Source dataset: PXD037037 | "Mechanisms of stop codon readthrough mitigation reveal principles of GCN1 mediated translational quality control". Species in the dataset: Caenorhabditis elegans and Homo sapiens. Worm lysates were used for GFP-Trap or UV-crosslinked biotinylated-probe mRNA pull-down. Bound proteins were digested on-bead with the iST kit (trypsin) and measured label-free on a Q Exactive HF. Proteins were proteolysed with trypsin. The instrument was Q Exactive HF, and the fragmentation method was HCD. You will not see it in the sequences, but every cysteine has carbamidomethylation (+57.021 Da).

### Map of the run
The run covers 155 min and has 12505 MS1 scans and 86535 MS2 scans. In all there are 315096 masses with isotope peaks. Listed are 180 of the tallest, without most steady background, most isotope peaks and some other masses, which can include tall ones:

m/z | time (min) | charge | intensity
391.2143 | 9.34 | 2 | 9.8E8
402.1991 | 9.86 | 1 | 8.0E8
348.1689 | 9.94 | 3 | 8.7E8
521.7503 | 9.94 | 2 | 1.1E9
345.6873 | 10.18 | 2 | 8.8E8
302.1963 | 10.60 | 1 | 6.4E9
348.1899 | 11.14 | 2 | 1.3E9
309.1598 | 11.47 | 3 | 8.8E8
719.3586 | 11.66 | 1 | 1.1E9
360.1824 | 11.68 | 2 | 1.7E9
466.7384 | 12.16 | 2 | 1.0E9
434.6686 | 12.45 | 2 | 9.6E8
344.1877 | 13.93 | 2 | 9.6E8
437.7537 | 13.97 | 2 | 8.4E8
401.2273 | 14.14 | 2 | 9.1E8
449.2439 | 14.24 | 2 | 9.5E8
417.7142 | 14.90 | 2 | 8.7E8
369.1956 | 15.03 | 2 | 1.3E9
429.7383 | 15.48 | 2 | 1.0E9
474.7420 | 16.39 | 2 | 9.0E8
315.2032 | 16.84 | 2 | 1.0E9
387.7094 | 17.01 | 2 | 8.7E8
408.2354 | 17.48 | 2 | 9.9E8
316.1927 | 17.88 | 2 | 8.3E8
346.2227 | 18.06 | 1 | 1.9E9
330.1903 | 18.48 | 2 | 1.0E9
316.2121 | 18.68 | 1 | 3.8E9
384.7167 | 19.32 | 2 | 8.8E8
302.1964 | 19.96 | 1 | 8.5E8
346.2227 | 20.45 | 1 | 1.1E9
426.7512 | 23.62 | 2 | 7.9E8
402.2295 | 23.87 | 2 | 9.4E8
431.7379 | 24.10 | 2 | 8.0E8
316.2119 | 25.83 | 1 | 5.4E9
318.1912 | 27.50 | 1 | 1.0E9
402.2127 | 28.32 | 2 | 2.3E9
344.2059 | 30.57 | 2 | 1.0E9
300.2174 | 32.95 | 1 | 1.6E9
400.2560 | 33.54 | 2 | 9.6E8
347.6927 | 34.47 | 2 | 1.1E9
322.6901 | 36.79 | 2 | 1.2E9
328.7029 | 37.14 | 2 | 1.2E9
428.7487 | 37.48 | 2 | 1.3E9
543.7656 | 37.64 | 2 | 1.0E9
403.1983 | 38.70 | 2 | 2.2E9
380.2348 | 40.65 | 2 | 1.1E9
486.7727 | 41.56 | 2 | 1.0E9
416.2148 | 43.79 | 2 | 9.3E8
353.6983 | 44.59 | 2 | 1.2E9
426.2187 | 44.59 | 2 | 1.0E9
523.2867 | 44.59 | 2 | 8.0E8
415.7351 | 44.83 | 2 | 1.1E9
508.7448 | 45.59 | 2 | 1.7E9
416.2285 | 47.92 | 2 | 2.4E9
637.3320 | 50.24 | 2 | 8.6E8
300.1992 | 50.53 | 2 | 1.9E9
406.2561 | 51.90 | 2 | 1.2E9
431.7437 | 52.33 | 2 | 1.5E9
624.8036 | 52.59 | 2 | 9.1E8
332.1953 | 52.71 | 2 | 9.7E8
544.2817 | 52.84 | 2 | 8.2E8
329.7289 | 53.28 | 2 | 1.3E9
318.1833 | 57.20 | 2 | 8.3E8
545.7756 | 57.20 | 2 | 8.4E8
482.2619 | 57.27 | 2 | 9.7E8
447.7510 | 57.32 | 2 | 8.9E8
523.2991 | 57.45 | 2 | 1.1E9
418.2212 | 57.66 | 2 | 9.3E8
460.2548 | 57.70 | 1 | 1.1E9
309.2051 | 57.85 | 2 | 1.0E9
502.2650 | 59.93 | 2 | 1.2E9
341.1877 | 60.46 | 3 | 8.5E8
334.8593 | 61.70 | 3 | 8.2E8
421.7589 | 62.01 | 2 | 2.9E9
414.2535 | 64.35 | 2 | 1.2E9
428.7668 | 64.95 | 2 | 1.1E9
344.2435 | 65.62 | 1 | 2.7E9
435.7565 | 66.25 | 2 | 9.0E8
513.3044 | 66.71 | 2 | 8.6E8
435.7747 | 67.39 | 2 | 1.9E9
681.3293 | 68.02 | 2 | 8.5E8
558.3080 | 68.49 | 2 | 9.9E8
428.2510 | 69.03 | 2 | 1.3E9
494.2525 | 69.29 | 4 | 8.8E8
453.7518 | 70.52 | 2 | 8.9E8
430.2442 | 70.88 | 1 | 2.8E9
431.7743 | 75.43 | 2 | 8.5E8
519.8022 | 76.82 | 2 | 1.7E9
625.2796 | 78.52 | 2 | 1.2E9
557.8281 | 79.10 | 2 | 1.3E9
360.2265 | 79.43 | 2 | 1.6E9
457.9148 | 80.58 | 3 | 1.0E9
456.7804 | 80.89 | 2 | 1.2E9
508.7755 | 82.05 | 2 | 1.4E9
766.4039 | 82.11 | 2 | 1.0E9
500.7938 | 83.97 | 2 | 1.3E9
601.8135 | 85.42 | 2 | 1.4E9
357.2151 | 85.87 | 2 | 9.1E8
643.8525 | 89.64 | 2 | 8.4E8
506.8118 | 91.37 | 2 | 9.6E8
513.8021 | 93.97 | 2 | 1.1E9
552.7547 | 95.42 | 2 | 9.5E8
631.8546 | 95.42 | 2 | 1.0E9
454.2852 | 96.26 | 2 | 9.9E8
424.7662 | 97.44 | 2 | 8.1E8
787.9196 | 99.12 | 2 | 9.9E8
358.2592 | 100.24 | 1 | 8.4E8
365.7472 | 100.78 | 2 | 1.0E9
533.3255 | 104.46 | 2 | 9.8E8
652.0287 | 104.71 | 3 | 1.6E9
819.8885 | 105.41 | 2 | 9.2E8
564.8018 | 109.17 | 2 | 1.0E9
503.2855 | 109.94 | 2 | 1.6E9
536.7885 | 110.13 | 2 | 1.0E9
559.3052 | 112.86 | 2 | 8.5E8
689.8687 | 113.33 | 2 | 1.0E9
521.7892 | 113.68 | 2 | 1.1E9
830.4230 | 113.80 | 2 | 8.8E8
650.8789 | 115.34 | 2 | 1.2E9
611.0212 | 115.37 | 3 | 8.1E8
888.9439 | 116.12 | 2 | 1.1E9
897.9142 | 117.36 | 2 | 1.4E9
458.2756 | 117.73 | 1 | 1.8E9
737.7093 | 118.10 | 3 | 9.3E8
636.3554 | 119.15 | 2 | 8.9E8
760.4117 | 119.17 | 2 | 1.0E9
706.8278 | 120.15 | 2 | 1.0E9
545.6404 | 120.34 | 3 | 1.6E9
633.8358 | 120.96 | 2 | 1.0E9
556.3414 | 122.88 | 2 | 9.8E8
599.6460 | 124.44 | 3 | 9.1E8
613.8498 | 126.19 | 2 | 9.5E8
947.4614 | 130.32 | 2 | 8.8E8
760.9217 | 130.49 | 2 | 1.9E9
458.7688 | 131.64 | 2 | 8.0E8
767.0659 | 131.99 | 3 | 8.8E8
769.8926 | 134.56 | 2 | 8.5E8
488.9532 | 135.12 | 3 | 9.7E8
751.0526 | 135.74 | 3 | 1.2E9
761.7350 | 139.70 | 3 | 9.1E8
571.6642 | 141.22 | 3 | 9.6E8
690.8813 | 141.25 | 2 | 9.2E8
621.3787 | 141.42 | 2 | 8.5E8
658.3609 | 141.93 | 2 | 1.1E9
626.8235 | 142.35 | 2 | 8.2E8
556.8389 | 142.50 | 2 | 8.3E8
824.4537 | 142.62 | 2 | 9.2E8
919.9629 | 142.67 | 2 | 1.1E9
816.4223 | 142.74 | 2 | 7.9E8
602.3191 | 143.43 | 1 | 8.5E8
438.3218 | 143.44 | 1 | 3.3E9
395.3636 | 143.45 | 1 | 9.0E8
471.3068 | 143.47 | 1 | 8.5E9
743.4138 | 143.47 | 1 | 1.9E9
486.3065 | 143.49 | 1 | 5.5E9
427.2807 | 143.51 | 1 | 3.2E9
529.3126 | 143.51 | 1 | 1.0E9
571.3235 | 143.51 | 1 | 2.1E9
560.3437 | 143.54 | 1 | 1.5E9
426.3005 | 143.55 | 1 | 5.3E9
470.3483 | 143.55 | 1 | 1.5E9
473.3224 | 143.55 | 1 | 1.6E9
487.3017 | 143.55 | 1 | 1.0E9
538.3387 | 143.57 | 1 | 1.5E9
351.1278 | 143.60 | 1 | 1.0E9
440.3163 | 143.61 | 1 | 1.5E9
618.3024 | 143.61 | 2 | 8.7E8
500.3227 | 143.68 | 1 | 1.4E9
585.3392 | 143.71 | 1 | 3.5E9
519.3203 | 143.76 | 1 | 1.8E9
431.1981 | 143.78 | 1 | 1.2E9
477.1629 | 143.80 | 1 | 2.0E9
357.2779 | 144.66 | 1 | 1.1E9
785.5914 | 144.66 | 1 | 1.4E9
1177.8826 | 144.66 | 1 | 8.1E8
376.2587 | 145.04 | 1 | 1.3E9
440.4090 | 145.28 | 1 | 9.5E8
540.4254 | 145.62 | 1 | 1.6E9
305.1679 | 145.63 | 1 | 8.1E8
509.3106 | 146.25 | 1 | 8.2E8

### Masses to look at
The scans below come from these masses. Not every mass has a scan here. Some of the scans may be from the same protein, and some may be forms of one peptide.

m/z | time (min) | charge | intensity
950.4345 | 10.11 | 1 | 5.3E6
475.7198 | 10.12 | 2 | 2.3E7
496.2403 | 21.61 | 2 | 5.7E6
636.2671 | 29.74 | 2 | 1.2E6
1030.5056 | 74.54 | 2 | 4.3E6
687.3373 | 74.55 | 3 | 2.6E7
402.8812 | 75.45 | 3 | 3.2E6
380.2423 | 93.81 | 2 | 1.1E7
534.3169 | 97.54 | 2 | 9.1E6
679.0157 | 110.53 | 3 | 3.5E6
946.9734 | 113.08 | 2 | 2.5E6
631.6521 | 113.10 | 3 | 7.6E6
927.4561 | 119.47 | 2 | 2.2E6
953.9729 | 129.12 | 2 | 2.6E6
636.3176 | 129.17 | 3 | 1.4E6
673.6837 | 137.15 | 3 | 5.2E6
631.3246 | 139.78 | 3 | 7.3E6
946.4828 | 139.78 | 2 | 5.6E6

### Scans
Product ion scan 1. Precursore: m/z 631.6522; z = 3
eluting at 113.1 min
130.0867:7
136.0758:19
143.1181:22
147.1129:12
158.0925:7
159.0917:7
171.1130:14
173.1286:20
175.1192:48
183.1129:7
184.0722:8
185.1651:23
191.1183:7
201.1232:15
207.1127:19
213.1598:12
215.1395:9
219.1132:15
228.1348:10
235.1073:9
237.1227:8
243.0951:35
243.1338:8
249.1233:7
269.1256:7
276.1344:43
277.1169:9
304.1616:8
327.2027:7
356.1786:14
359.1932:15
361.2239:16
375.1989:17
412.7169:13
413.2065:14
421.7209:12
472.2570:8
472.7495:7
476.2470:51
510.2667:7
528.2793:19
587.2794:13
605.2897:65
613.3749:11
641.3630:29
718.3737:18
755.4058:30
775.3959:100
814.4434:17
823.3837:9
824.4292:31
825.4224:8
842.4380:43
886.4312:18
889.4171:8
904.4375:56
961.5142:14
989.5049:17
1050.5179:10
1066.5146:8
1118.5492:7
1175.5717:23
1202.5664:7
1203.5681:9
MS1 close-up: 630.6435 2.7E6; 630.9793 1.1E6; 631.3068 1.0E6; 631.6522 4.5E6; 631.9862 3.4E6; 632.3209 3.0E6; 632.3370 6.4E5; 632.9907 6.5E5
Assigned peaks:
143.12,int(GL-CO)
158.09,y1-NH3
171.11,int(GL)
175.12,y1
207.11,int(SF-CO)
215.14,int(EL-CO)
228.13,int(LN)
235.11,int(SF)
243.13,int(EL)
249.12,int(FE-CO)
269.13,b2-NH3
277.12,int(FE)
304.16,y2
375.20,y3
412.72,b7-H2O++
413.21,b7-NH3++
421.72,b7++
476.25,y4
510.27,b4-H2O
528.28,b4
587.28,y5-H2O
605.29,y5
641.36,b5
718.37,y6
755.41,b6
775.40,y7
814.44,a7
824.43,b7-H2O
842.44,b7
886.43,y8-H2O
904.44,y8
961.51,a8
989.50,b8
1118.55,b9
1175.57,b10
Possible identities:
1) ERELLNSFEGLETAER [0.99]

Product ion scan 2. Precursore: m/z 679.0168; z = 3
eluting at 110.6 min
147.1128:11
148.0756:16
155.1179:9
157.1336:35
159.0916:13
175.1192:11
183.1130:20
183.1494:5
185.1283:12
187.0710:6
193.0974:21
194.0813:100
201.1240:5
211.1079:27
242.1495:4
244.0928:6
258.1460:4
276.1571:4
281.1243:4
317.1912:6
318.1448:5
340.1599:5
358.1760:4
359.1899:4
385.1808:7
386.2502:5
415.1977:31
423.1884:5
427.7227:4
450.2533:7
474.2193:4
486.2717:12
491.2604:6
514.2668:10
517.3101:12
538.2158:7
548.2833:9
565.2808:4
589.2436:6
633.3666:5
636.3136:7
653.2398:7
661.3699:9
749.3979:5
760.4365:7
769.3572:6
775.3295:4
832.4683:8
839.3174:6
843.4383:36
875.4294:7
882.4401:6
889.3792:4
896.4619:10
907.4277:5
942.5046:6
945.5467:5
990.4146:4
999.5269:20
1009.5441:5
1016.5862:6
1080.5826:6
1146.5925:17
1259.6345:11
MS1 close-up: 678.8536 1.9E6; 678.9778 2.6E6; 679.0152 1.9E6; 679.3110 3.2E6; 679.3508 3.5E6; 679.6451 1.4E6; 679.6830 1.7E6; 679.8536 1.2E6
Assigned peaks:
147.11,y1
157.13,a2
185.13,b2
242.15,b3
386.25,y3-CH4SO
450.25,y3
565.28,y4
636.31,y5
749.40,y6
832.47,y7-CH4SO
896.46,y7
945.55,y8-CH4SO
1009.54,y8
1016.59,y9-CH4SO
1080.58,y9
Possible identities:
1) AIGEQNENVAIFLADM(ox)RK [0.99]

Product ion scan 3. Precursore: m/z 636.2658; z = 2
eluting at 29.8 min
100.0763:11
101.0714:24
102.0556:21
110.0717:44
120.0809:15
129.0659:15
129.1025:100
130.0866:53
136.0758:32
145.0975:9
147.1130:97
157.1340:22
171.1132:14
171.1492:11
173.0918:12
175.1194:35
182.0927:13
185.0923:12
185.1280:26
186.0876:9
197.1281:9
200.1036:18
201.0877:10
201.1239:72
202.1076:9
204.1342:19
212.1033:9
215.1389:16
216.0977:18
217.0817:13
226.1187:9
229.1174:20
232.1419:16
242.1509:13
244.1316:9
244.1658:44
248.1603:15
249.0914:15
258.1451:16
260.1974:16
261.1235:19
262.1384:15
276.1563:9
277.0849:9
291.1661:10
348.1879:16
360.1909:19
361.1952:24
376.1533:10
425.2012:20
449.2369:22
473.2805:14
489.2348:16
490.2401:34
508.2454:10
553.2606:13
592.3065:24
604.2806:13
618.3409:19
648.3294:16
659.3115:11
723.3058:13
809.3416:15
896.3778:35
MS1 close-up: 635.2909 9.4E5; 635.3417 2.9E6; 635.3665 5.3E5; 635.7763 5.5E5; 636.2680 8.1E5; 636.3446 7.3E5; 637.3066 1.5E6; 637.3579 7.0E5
Assigned peaks:
129.10,y1-H2O
130.09,y1-NH3
147.11,y1
201.12,a2
204.13,y2
229.12,b2
291.17,y3
348.19,y4
376.15,b3
449.24,y5
809.34,y8
896.38,y9
Possible identities:
1) DLM(ox)SCAQ(deam)TGSGK [0.95]

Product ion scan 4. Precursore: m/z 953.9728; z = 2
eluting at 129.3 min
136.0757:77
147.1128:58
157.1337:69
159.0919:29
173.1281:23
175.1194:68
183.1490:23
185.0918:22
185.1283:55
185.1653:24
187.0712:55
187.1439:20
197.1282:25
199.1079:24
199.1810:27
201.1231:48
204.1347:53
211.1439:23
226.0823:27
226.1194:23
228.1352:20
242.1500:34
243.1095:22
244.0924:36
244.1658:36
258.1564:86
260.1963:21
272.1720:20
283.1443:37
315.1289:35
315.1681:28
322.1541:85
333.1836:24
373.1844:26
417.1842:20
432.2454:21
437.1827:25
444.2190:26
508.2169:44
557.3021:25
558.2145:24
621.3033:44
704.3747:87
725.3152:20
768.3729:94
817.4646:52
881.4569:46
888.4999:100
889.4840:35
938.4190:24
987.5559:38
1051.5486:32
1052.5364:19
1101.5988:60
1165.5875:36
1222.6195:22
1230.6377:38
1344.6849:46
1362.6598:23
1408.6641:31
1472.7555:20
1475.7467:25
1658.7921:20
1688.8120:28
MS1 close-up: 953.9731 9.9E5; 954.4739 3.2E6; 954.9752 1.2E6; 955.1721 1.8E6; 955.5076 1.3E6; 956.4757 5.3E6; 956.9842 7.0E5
Compared with scan 2, this peptide measures about 128.10 Da lighter. Recurring here: that scan's b2 and b3. Moved by the same mass: that scan's y3 to 322.15 (y2 here), y4 to 437.18 (y3 here), y5 to 508.22 (y4 here), y6 to 621.30 (y5 here), y7 to 768.37 (y6 here).
Assigned peaks:
157.13,a2
175.12,y1
185.13,b2
242.15,b3
258.16,y2-CH4SO
315.13,int(GEQ)
322.15,y2
373.18,y3-CH4SO
437.18,y3
444.22,y4-CH4SO
508.22,y4
557.30,y5-CH4SO
621.30,y5
704.37,y6-CH4SO
725.32,b7-NH3
768.37,y6
881.46,y7
888.50,y8-CH4SO
938.42,b9-NH3
987.56,y9-CH4SO
1051.55,y9
1101.60,y10-CH4SO
1165.59,y10
1344.68,y12-CH4SO
1408.66,y12
1472.76,y13-CH4SO
Possible identities:
1) AIGEQNENVAIFLADM(ox)R [0.99]

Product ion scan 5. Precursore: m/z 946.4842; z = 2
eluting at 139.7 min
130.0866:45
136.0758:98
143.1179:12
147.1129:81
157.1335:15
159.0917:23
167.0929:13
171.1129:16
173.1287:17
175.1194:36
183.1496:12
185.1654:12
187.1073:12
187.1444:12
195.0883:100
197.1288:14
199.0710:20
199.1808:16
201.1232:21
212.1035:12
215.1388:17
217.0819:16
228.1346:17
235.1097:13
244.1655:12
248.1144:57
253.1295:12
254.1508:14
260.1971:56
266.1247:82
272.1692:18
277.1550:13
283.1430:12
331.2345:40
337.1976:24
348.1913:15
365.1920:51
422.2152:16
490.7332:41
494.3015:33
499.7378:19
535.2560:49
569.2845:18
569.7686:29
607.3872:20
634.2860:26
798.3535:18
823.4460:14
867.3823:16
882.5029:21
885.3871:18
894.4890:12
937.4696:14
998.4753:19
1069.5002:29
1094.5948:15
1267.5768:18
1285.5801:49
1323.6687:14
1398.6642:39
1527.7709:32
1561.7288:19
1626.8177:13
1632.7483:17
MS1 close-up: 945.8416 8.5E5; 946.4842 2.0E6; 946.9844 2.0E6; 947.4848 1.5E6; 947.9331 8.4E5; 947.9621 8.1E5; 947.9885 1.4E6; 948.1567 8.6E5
Assigned peaks:
130.09,y1-NH3
136.08,imm(Y)
143.12,int(AV-CO)
147.11,y1
167.09,a2
171.11,int(AV)
173.13,int(SL-CO)
195.09,b2
199.07,int(SE-H2O)
201.12,int(SL)
217.08,int(SE)
228.13,int(GAV)
235.11,int(YA)
248.11,b3-H2O
260.20,y2
266.12,b3
277.16,int(LY)
331.23,y3
337.20,a4
348.19,int(LYA)
365.19,b4
422.22,b5
490.73,b10-H2O++
494.30,y4
499.74,b10++
535.26,b11++
569.28,b6
569.77,b12-H2O++
607.39,y5
634.29,b13-H2O++
798.35,b8
823.45,y7
867.38,b9-H2O
885.39,b9
894.49,y8
937.47,parent-H2O++
998.48,b10
1069.50,b11
1094.59,y10
1267.58,b13-H2O
1285.58,b13
1323.67,y12
1398.66,b14
1527.77,y14
1561.73,b15
1626.82,y15
1632.75,b16
Possible identities:
1) HGAVGFNDSLASELYALK [0.99]

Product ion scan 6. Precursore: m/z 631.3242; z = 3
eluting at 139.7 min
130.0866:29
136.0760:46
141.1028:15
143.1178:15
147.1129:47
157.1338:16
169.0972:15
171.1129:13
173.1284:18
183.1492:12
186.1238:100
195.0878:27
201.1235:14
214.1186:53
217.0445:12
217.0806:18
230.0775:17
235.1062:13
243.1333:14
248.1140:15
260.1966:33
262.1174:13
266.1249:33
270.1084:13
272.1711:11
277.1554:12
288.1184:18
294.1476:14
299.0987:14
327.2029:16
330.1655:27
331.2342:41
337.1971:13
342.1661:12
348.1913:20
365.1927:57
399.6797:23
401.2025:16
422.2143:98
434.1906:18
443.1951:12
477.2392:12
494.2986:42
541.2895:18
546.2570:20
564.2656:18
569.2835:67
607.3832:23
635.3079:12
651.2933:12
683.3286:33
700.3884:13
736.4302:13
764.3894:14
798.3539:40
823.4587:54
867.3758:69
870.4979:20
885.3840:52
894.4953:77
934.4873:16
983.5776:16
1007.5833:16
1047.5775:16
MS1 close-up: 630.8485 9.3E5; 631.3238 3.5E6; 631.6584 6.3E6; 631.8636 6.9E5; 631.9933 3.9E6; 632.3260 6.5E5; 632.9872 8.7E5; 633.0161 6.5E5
The same neutral mass as scan 5, at another charge and at about the same time. The peaks in common include that scan's b9, y1, y2, y3, y4, y5, y7 and y8.
Assigned peaks:
130.09,y1-NH3
136.08,imm(Y)
143.12,int(AV-CO)
147.11,y1
171.11,int(AV)
173.13,int(SL-CO)
195.09,b2
201.12,int(SL)
217.08,int(SE)
230.08,int(ND)
235.11,int(YA)
243.13,int(EL)
248.11,b3-H2O
260.20,y2
262.12,int(FN)
266.12,b3
270.11,int(ASE-H2O)
277.16,int(LY)
288.12,int(ASE)
330.17,int(SEL)
331.23,y3
337.20,a4
342.17,b7++
348.19,int(LYA)
365.19,b4
399.68,b8++
401.20,int(LASE)
422.21,b5
434.19,b9-H2O++
443.20,b9++
494.30,y4
541.29,a6
569.28,b6
607.38,y5
683.33,b7
736.43,y6
764.39,y14++
798.35,b8
823.46,y7
867.38,b9-H2O
885.38,b9
894.50,y8
1007.58,y9
Possible identities:
1) HGAVGFNDSLASELYALK [0.99]

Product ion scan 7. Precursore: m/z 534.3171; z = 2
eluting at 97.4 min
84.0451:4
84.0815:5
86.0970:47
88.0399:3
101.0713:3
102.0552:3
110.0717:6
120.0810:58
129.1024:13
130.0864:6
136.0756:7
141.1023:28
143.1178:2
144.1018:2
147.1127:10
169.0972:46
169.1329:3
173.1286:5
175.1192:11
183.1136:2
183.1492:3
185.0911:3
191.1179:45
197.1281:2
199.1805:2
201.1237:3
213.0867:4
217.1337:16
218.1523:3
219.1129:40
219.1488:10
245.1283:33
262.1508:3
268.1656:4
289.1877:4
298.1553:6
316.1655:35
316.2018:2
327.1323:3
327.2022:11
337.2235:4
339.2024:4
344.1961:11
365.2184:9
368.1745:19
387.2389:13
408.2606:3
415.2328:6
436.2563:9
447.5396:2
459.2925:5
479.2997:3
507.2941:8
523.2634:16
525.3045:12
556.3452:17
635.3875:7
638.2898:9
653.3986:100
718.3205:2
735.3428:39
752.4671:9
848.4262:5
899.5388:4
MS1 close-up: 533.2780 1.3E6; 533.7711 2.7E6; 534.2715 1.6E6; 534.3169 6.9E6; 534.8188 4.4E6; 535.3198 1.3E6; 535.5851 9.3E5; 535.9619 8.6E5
Assigned peaks:
84.08,imm(K-NH3)
86.10,imm(L/I)
120.08,imm(F)
129.10,y1-H2O
130.09,y1-NH3
141.10,a2
147.11,y1
169.10,b2
169.13,int(VP-CO)
197.13,int(VP)
201.12,y2-NH3
217.13,int(PF-CO)
218.15,y2
245.13,int(PF)
268.17,int(PGL)
289.19,y3
298.16,b3-H2O
316.17,b3
327.20,y7++
339.20,int(PGLA)
344.20,int(PFV)
365.22,int(PPGL)
387.24,a4
415.23,b4
436.26,int(PPGLA)
459.29,y5
507.29,int(PPGLAA)
556.35,y6
653.40,y7
752.47,y8
899.54,y9
Possible identities:
1) APFVPPGLAAK [0.99]

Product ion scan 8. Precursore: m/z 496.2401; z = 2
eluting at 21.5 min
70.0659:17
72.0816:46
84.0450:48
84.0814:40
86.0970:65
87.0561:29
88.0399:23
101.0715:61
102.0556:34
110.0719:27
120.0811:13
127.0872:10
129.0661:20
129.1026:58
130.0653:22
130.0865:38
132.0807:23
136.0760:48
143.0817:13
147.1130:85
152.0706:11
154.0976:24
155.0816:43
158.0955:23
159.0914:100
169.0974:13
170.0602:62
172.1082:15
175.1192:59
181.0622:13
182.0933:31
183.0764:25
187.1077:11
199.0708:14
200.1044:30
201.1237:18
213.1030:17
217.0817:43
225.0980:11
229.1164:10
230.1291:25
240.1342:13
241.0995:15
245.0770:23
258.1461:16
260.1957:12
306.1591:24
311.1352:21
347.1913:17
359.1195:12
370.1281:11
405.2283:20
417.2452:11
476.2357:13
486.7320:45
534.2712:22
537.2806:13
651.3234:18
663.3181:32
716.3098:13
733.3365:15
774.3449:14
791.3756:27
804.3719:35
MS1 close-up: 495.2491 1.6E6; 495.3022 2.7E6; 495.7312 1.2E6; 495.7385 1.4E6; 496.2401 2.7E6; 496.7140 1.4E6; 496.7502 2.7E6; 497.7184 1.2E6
Assigned peaks:
72.08,imm(V)
84.05,imm(E-H2O)
101.07,a1
102.06,imm(E)
158.10,y1-NH3
172.11,a2
175.12,y1
182.09,b2-H2O
183.08,b2-NH3
200.10,b2
306.16,y2
311.14,b3-NH3
405.23,y3
486.73,parent-H2O++
534.27,y4
663.32,y5
774.34,y6-NH3
791.38,y6
Possible identities:
1) QAQEEVMR at M+1 [0.99]

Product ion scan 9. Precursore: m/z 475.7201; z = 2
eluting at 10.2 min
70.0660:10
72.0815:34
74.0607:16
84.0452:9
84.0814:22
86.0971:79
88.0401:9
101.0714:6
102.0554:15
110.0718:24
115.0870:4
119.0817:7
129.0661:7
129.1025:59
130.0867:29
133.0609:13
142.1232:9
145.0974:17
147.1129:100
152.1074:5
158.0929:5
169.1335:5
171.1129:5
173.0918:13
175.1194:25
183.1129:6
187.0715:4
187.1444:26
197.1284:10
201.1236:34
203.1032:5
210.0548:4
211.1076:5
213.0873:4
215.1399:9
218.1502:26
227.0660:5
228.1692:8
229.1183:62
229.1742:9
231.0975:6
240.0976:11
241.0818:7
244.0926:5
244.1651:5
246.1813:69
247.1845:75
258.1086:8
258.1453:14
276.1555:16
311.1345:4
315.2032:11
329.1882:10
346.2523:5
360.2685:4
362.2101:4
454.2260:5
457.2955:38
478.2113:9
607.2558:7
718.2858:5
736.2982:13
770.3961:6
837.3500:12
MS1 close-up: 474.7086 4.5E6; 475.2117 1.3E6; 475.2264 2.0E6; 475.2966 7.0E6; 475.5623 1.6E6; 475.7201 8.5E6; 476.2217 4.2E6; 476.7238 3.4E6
Assigned peaks:
74.06,imm(T)
84.05,imm(E-H2O)
84.08,imm(K-NH3)
86.10,imm(L/I)
88.04,imm(D)
102.06,imm(E)
129.10,y1-H2O
130.09,y1-NH3
147.11,y1
187.14,a2
197.13,b2-H2O
215.14,b2
231.10,y4-NH3++
258.15,y2-H2O
276.16,y2
478.21,y4
607.26,y5
718.29,y6-H2O
736.30,y6
837.35,y7
Possible identities:
1) LTEESDEK [0.99]

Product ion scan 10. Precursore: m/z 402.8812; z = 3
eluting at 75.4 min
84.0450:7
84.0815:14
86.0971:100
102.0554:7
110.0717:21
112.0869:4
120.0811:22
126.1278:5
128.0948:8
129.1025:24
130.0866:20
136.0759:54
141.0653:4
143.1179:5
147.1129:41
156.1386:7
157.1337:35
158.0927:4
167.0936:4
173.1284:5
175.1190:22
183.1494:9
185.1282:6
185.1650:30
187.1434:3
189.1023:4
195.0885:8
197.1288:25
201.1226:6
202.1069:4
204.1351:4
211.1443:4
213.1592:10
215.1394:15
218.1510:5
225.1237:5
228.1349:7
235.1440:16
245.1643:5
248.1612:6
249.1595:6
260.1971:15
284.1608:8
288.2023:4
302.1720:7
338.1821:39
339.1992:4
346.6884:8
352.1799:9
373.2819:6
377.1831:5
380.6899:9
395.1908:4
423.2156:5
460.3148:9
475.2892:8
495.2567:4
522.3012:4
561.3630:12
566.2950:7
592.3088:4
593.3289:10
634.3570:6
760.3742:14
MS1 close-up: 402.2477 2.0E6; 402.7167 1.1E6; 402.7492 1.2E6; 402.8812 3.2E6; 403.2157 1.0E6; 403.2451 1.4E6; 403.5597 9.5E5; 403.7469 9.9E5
Assigned peaks:
86.10,imm(L/I)
110.07,imm(H)
112.09,imm(R-NH3)
136.08,imm(Y)
157.13,a2
158.09,y1-NH3
167.09,int(GH-CO)
175.12,y1
185.13,b2
195.09,int(GH)
338.18,y2
352.18,y5++
380.69,y6++
566.30,y4
760.37,y6
Possible identities:
1) ALYVGHLDYR [0.99]

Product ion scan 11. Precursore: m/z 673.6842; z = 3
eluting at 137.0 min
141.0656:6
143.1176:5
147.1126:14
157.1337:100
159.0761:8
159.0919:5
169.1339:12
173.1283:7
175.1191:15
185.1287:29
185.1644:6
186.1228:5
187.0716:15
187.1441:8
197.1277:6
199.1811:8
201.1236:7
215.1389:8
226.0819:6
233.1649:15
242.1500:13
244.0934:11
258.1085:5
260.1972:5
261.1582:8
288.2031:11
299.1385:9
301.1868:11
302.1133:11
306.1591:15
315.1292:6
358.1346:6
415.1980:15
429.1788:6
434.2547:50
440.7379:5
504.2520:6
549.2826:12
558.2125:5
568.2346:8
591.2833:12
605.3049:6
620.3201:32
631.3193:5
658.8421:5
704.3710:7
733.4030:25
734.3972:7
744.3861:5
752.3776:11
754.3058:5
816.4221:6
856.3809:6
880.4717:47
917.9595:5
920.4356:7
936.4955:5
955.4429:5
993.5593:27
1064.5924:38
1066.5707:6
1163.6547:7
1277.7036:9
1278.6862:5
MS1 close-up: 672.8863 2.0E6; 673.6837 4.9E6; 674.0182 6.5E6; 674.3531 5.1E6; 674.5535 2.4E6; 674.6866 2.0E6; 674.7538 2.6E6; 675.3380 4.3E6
Against scan 2, this peptide measures about 16.00 Da lighter. The peaks in common include scan 2's b2, b3 and y1. Moved by the same mass: scan 2's y3 to 434.25, y4 to 549.28, y5 to 620.32, y6 to 733.40, y7 to 880.47.
Assigned peaks:
147.11,y1
157.13,a2
159.08,int(GE-CO)
185.13,b2
187.07,int(GE)
226.08,int(NE-H2O)
233.16,int(IF-CO)
242.15,b3
244.09,int(NE)
258.11,int(EQ)
261.16,int(IF)
315.13,int(GEQ)
358.13,int(NEN)
434.25,y3
440.74,y7++
549.28,y4
620.32,y5
733.40,y6
816.42,y14-NH3++
856.38,b8
880.47,y7
917.96,y16++
955.44,b9
993.56,y8
1064.59,y9
1163.65,y10
1277.70,y11
Possible identities:
1) AIGEQNENVAIFLADMRK [0.99]

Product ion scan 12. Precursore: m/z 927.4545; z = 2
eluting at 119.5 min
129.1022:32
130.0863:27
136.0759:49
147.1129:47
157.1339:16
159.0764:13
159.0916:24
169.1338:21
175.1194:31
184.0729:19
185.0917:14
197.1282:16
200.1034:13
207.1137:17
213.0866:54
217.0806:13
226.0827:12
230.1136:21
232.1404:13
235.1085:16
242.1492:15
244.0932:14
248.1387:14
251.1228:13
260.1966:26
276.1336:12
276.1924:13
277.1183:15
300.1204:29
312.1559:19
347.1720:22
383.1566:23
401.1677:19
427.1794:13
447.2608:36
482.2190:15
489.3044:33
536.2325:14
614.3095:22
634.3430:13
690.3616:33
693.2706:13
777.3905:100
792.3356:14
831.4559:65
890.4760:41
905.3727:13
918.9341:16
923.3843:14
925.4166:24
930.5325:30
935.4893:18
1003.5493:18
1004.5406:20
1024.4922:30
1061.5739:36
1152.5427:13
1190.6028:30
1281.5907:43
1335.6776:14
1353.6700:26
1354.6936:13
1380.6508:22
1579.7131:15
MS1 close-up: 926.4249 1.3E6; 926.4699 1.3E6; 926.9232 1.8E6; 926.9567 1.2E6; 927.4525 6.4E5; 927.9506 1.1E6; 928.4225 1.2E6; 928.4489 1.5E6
Assigned peaks:
129.10,y1-H2O
130.09,y1-NH3
136.08,imm(Y)
147.11,y1
169.13,a2
197.13,b2
260.20,y2
300.12,int(PDS)
312.16,b3
401.17,int(PDST)
482.22,b5-H2O
489.30,y4
693.27,int(PDSTYE)
792.34,b7
831.46,y8
905.37,b8-H2O
923.38,b8
930.53,y9
1061.57,y10
1190.60,y11
1335.68,y12-H2O
1353.67,y12
Possible identities:
1) VPDSTYEMVGGLDTQIK at M+1 [0.99]

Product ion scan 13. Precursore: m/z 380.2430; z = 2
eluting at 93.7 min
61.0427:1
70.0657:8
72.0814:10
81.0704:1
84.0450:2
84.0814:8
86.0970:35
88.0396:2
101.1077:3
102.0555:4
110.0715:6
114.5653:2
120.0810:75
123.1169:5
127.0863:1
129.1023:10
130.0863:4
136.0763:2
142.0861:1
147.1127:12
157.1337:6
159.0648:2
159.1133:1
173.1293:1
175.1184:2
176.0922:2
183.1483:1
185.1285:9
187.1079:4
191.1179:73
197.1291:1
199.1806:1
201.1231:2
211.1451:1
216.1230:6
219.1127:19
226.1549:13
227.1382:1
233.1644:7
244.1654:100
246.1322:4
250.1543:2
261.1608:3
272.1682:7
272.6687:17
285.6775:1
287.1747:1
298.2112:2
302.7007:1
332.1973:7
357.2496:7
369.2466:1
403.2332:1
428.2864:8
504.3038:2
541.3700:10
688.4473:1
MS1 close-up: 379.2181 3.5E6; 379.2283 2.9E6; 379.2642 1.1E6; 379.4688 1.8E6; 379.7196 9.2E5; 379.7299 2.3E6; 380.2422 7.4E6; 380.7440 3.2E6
Assigned peaks:
70.07,imm(P)
84.08,imm(K-NH3)
86.10,imm(L/I)
101.11,imm(K)
120.08,imm(F)
129.10,y1-H2O
130.09,y1-NH3
147.11,y1
157.13,int(LA-CO)
183.15,int(IP-CO)
185.13,int(LA)
191.12,a2
211.15,int(IP)
219.11,b2
226.15,y2-H2O
227.14,y2-NH3
233.16,int(FL-CO)
244.17,y2
261.16,int(FL)
298.21,int(LAI)
332.20,b3
357.25,y3
403.23,b4
428.29,y4
541.37,y5
Possible identities:
1) AFLAIPK [0.99]

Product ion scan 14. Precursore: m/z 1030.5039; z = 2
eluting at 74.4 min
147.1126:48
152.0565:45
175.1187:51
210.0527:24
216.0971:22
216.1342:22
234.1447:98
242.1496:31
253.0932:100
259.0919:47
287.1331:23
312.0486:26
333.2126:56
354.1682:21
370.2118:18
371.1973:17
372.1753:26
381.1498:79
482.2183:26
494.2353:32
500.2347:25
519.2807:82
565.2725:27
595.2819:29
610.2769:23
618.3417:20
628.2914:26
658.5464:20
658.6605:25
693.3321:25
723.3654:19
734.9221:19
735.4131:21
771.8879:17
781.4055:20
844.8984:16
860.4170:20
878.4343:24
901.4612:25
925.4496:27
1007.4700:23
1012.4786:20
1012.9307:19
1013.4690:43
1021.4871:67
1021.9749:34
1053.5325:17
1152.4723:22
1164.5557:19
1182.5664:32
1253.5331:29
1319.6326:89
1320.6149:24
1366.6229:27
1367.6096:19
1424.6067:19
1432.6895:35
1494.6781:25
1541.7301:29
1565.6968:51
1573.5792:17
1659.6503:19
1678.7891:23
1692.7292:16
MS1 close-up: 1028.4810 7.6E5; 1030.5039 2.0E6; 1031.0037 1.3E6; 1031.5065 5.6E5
Assigned peaks:
147.11,y1
216.13,y2-H2O
234.14,y2
242.15,int(LQ)
259.09,b2
333.21,y3
354.17,b3-H2O
372.18,b3
482.22,b4-H2O
500.23,b4
519.28,y5
610.28,b5-H2O
618.34,y6
628.29,b5
723.37,b6-H2O
771.89,y14-H2O++
781.41,y7
860.42,b7-H2O
878.43,b7
901.46,y16++
925.45,y9
1007.47,b8
1021.49,parent-H2O++
1021.97,parent-NH3++
1053.53,y10
1164.56,y11-H2O
1182.57,y11
1319.63,y12
1432.69,y13
1541.73,b13
Possible identities:
1) EELQQLHEQGSYVGEVSK [0.99]

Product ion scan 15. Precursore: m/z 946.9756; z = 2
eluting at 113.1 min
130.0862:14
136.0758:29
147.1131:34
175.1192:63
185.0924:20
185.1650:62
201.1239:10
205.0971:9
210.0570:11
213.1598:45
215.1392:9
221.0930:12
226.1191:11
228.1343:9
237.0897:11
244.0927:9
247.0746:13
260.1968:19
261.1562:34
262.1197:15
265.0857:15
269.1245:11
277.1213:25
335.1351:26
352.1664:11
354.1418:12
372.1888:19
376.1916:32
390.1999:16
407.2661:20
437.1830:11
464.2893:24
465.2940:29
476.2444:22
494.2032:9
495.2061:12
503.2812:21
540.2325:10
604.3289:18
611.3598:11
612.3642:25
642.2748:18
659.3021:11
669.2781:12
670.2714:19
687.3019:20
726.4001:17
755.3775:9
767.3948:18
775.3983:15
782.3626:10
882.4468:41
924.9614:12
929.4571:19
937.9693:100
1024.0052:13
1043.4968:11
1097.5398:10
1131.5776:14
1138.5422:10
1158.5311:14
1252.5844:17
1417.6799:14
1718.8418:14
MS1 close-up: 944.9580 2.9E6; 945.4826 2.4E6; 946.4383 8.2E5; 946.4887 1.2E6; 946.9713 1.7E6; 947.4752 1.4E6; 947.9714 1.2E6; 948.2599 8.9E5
Same neutral mass as scan 1, at another charge and at about the same time. Shared peaks include that scan's y1, y4 and y7.
Assigned peaks:
175.12,y1
269.12,b2-NH3
476.24,y4
775.40,y7
882.45,y15++
937.97,parent-H2O++
1138.54,y10
1158.53,b10-NH3
1252.58,y11
1417.68,b12
1718.84,b15
Possible identities:
1) ERELLNSFEGLETAER [0.90]

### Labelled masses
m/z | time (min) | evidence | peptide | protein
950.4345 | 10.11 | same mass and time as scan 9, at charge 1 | LTEESDEK | rpt-6
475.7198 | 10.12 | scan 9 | LTEESDEK | rpt-6
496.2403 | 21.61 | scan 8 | QAQEEVMR at M+1 | Coiled-coil domain-containing protein 51 (H2KZ70)
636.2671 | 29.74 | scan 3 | DLM(ox)SCAQ(deam)TGSGK | laf-1
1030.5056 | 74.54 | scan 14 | EELQQLHEQGSYVGEVSK | rpt-6
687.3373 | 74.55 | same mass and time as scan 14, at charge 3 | EELQQLHEQGSYVGEVSK | rpt-6
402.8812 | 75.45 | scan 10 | ALYVGHLDYR | nog-1
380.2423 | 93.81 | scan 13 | AFLAIPK | dhs-3
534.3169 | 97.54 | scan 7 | APFVPPGLAAK | nog-1
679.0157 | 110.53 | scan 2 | AIGEQNENVAIFLADM(ox)RK | Coiled-coil domain-containing protein 51 (H2KZ70)
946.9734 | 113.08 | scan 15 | ERELLNSFEGLETAER | Coiled-coil domain-containing protein 51 (H2KZ70)
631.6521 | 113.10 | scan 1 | ERELLNSFEGLETAER | Coiled-coil domain-containing protein 51 (H2KZ70)
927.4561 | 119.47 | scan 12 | VPDSTYEMVGGLDTQIK at M+1 | a variant or close relative of rpt-6
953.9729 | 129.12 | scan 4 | AIGEQNENVAIFLADM(ox)R | Coiled-coil domain-containing protein 51 (H2KZ70)
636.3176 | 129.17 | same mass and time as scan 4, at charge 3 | AIGEQNENVAIFLADM(ox)R | Coiled-coil domain-containing protein 51 (H2KZ70)
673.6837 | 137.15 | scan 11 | AIGEQNENVAIFLADMRK | Coiled-coil domain-containing protein 51 (H2KZ70)
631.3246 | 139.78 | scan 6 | HGAVGFNDSLASELYALK | dhs-3
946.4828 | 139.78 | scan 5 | HGAVGFNDSLASELYALK | dhs-3

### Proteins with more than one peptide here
- Scans 1, 2, 4, 8, 11 and 15: 4 peptides of Coiled-coil domain-containing protein 51 (CELE_ZC477.3, H2KZ70). These scans cover residues 50-57, 114-129 and 200-217 of its 330 residues.
- Scans 5, 6 and 13: 2 peptides of Protein dhs-3 (dhs-3, A5JYX5). These scans cover residues 195-212 and 262-268 of its 309 residues.
- Scans 7 and 10: 2 peptides of Nucleolar GTP-binding protein 1 (nog-1, O44411). These scans cover residues 205-214 and 379-389 of its 681 residues.
- Scans 9, 12 and 14: 3 peptides of 26S proteasome regulatory subunit 8 (rpt-6, Q9XTT9) or of its close relatives.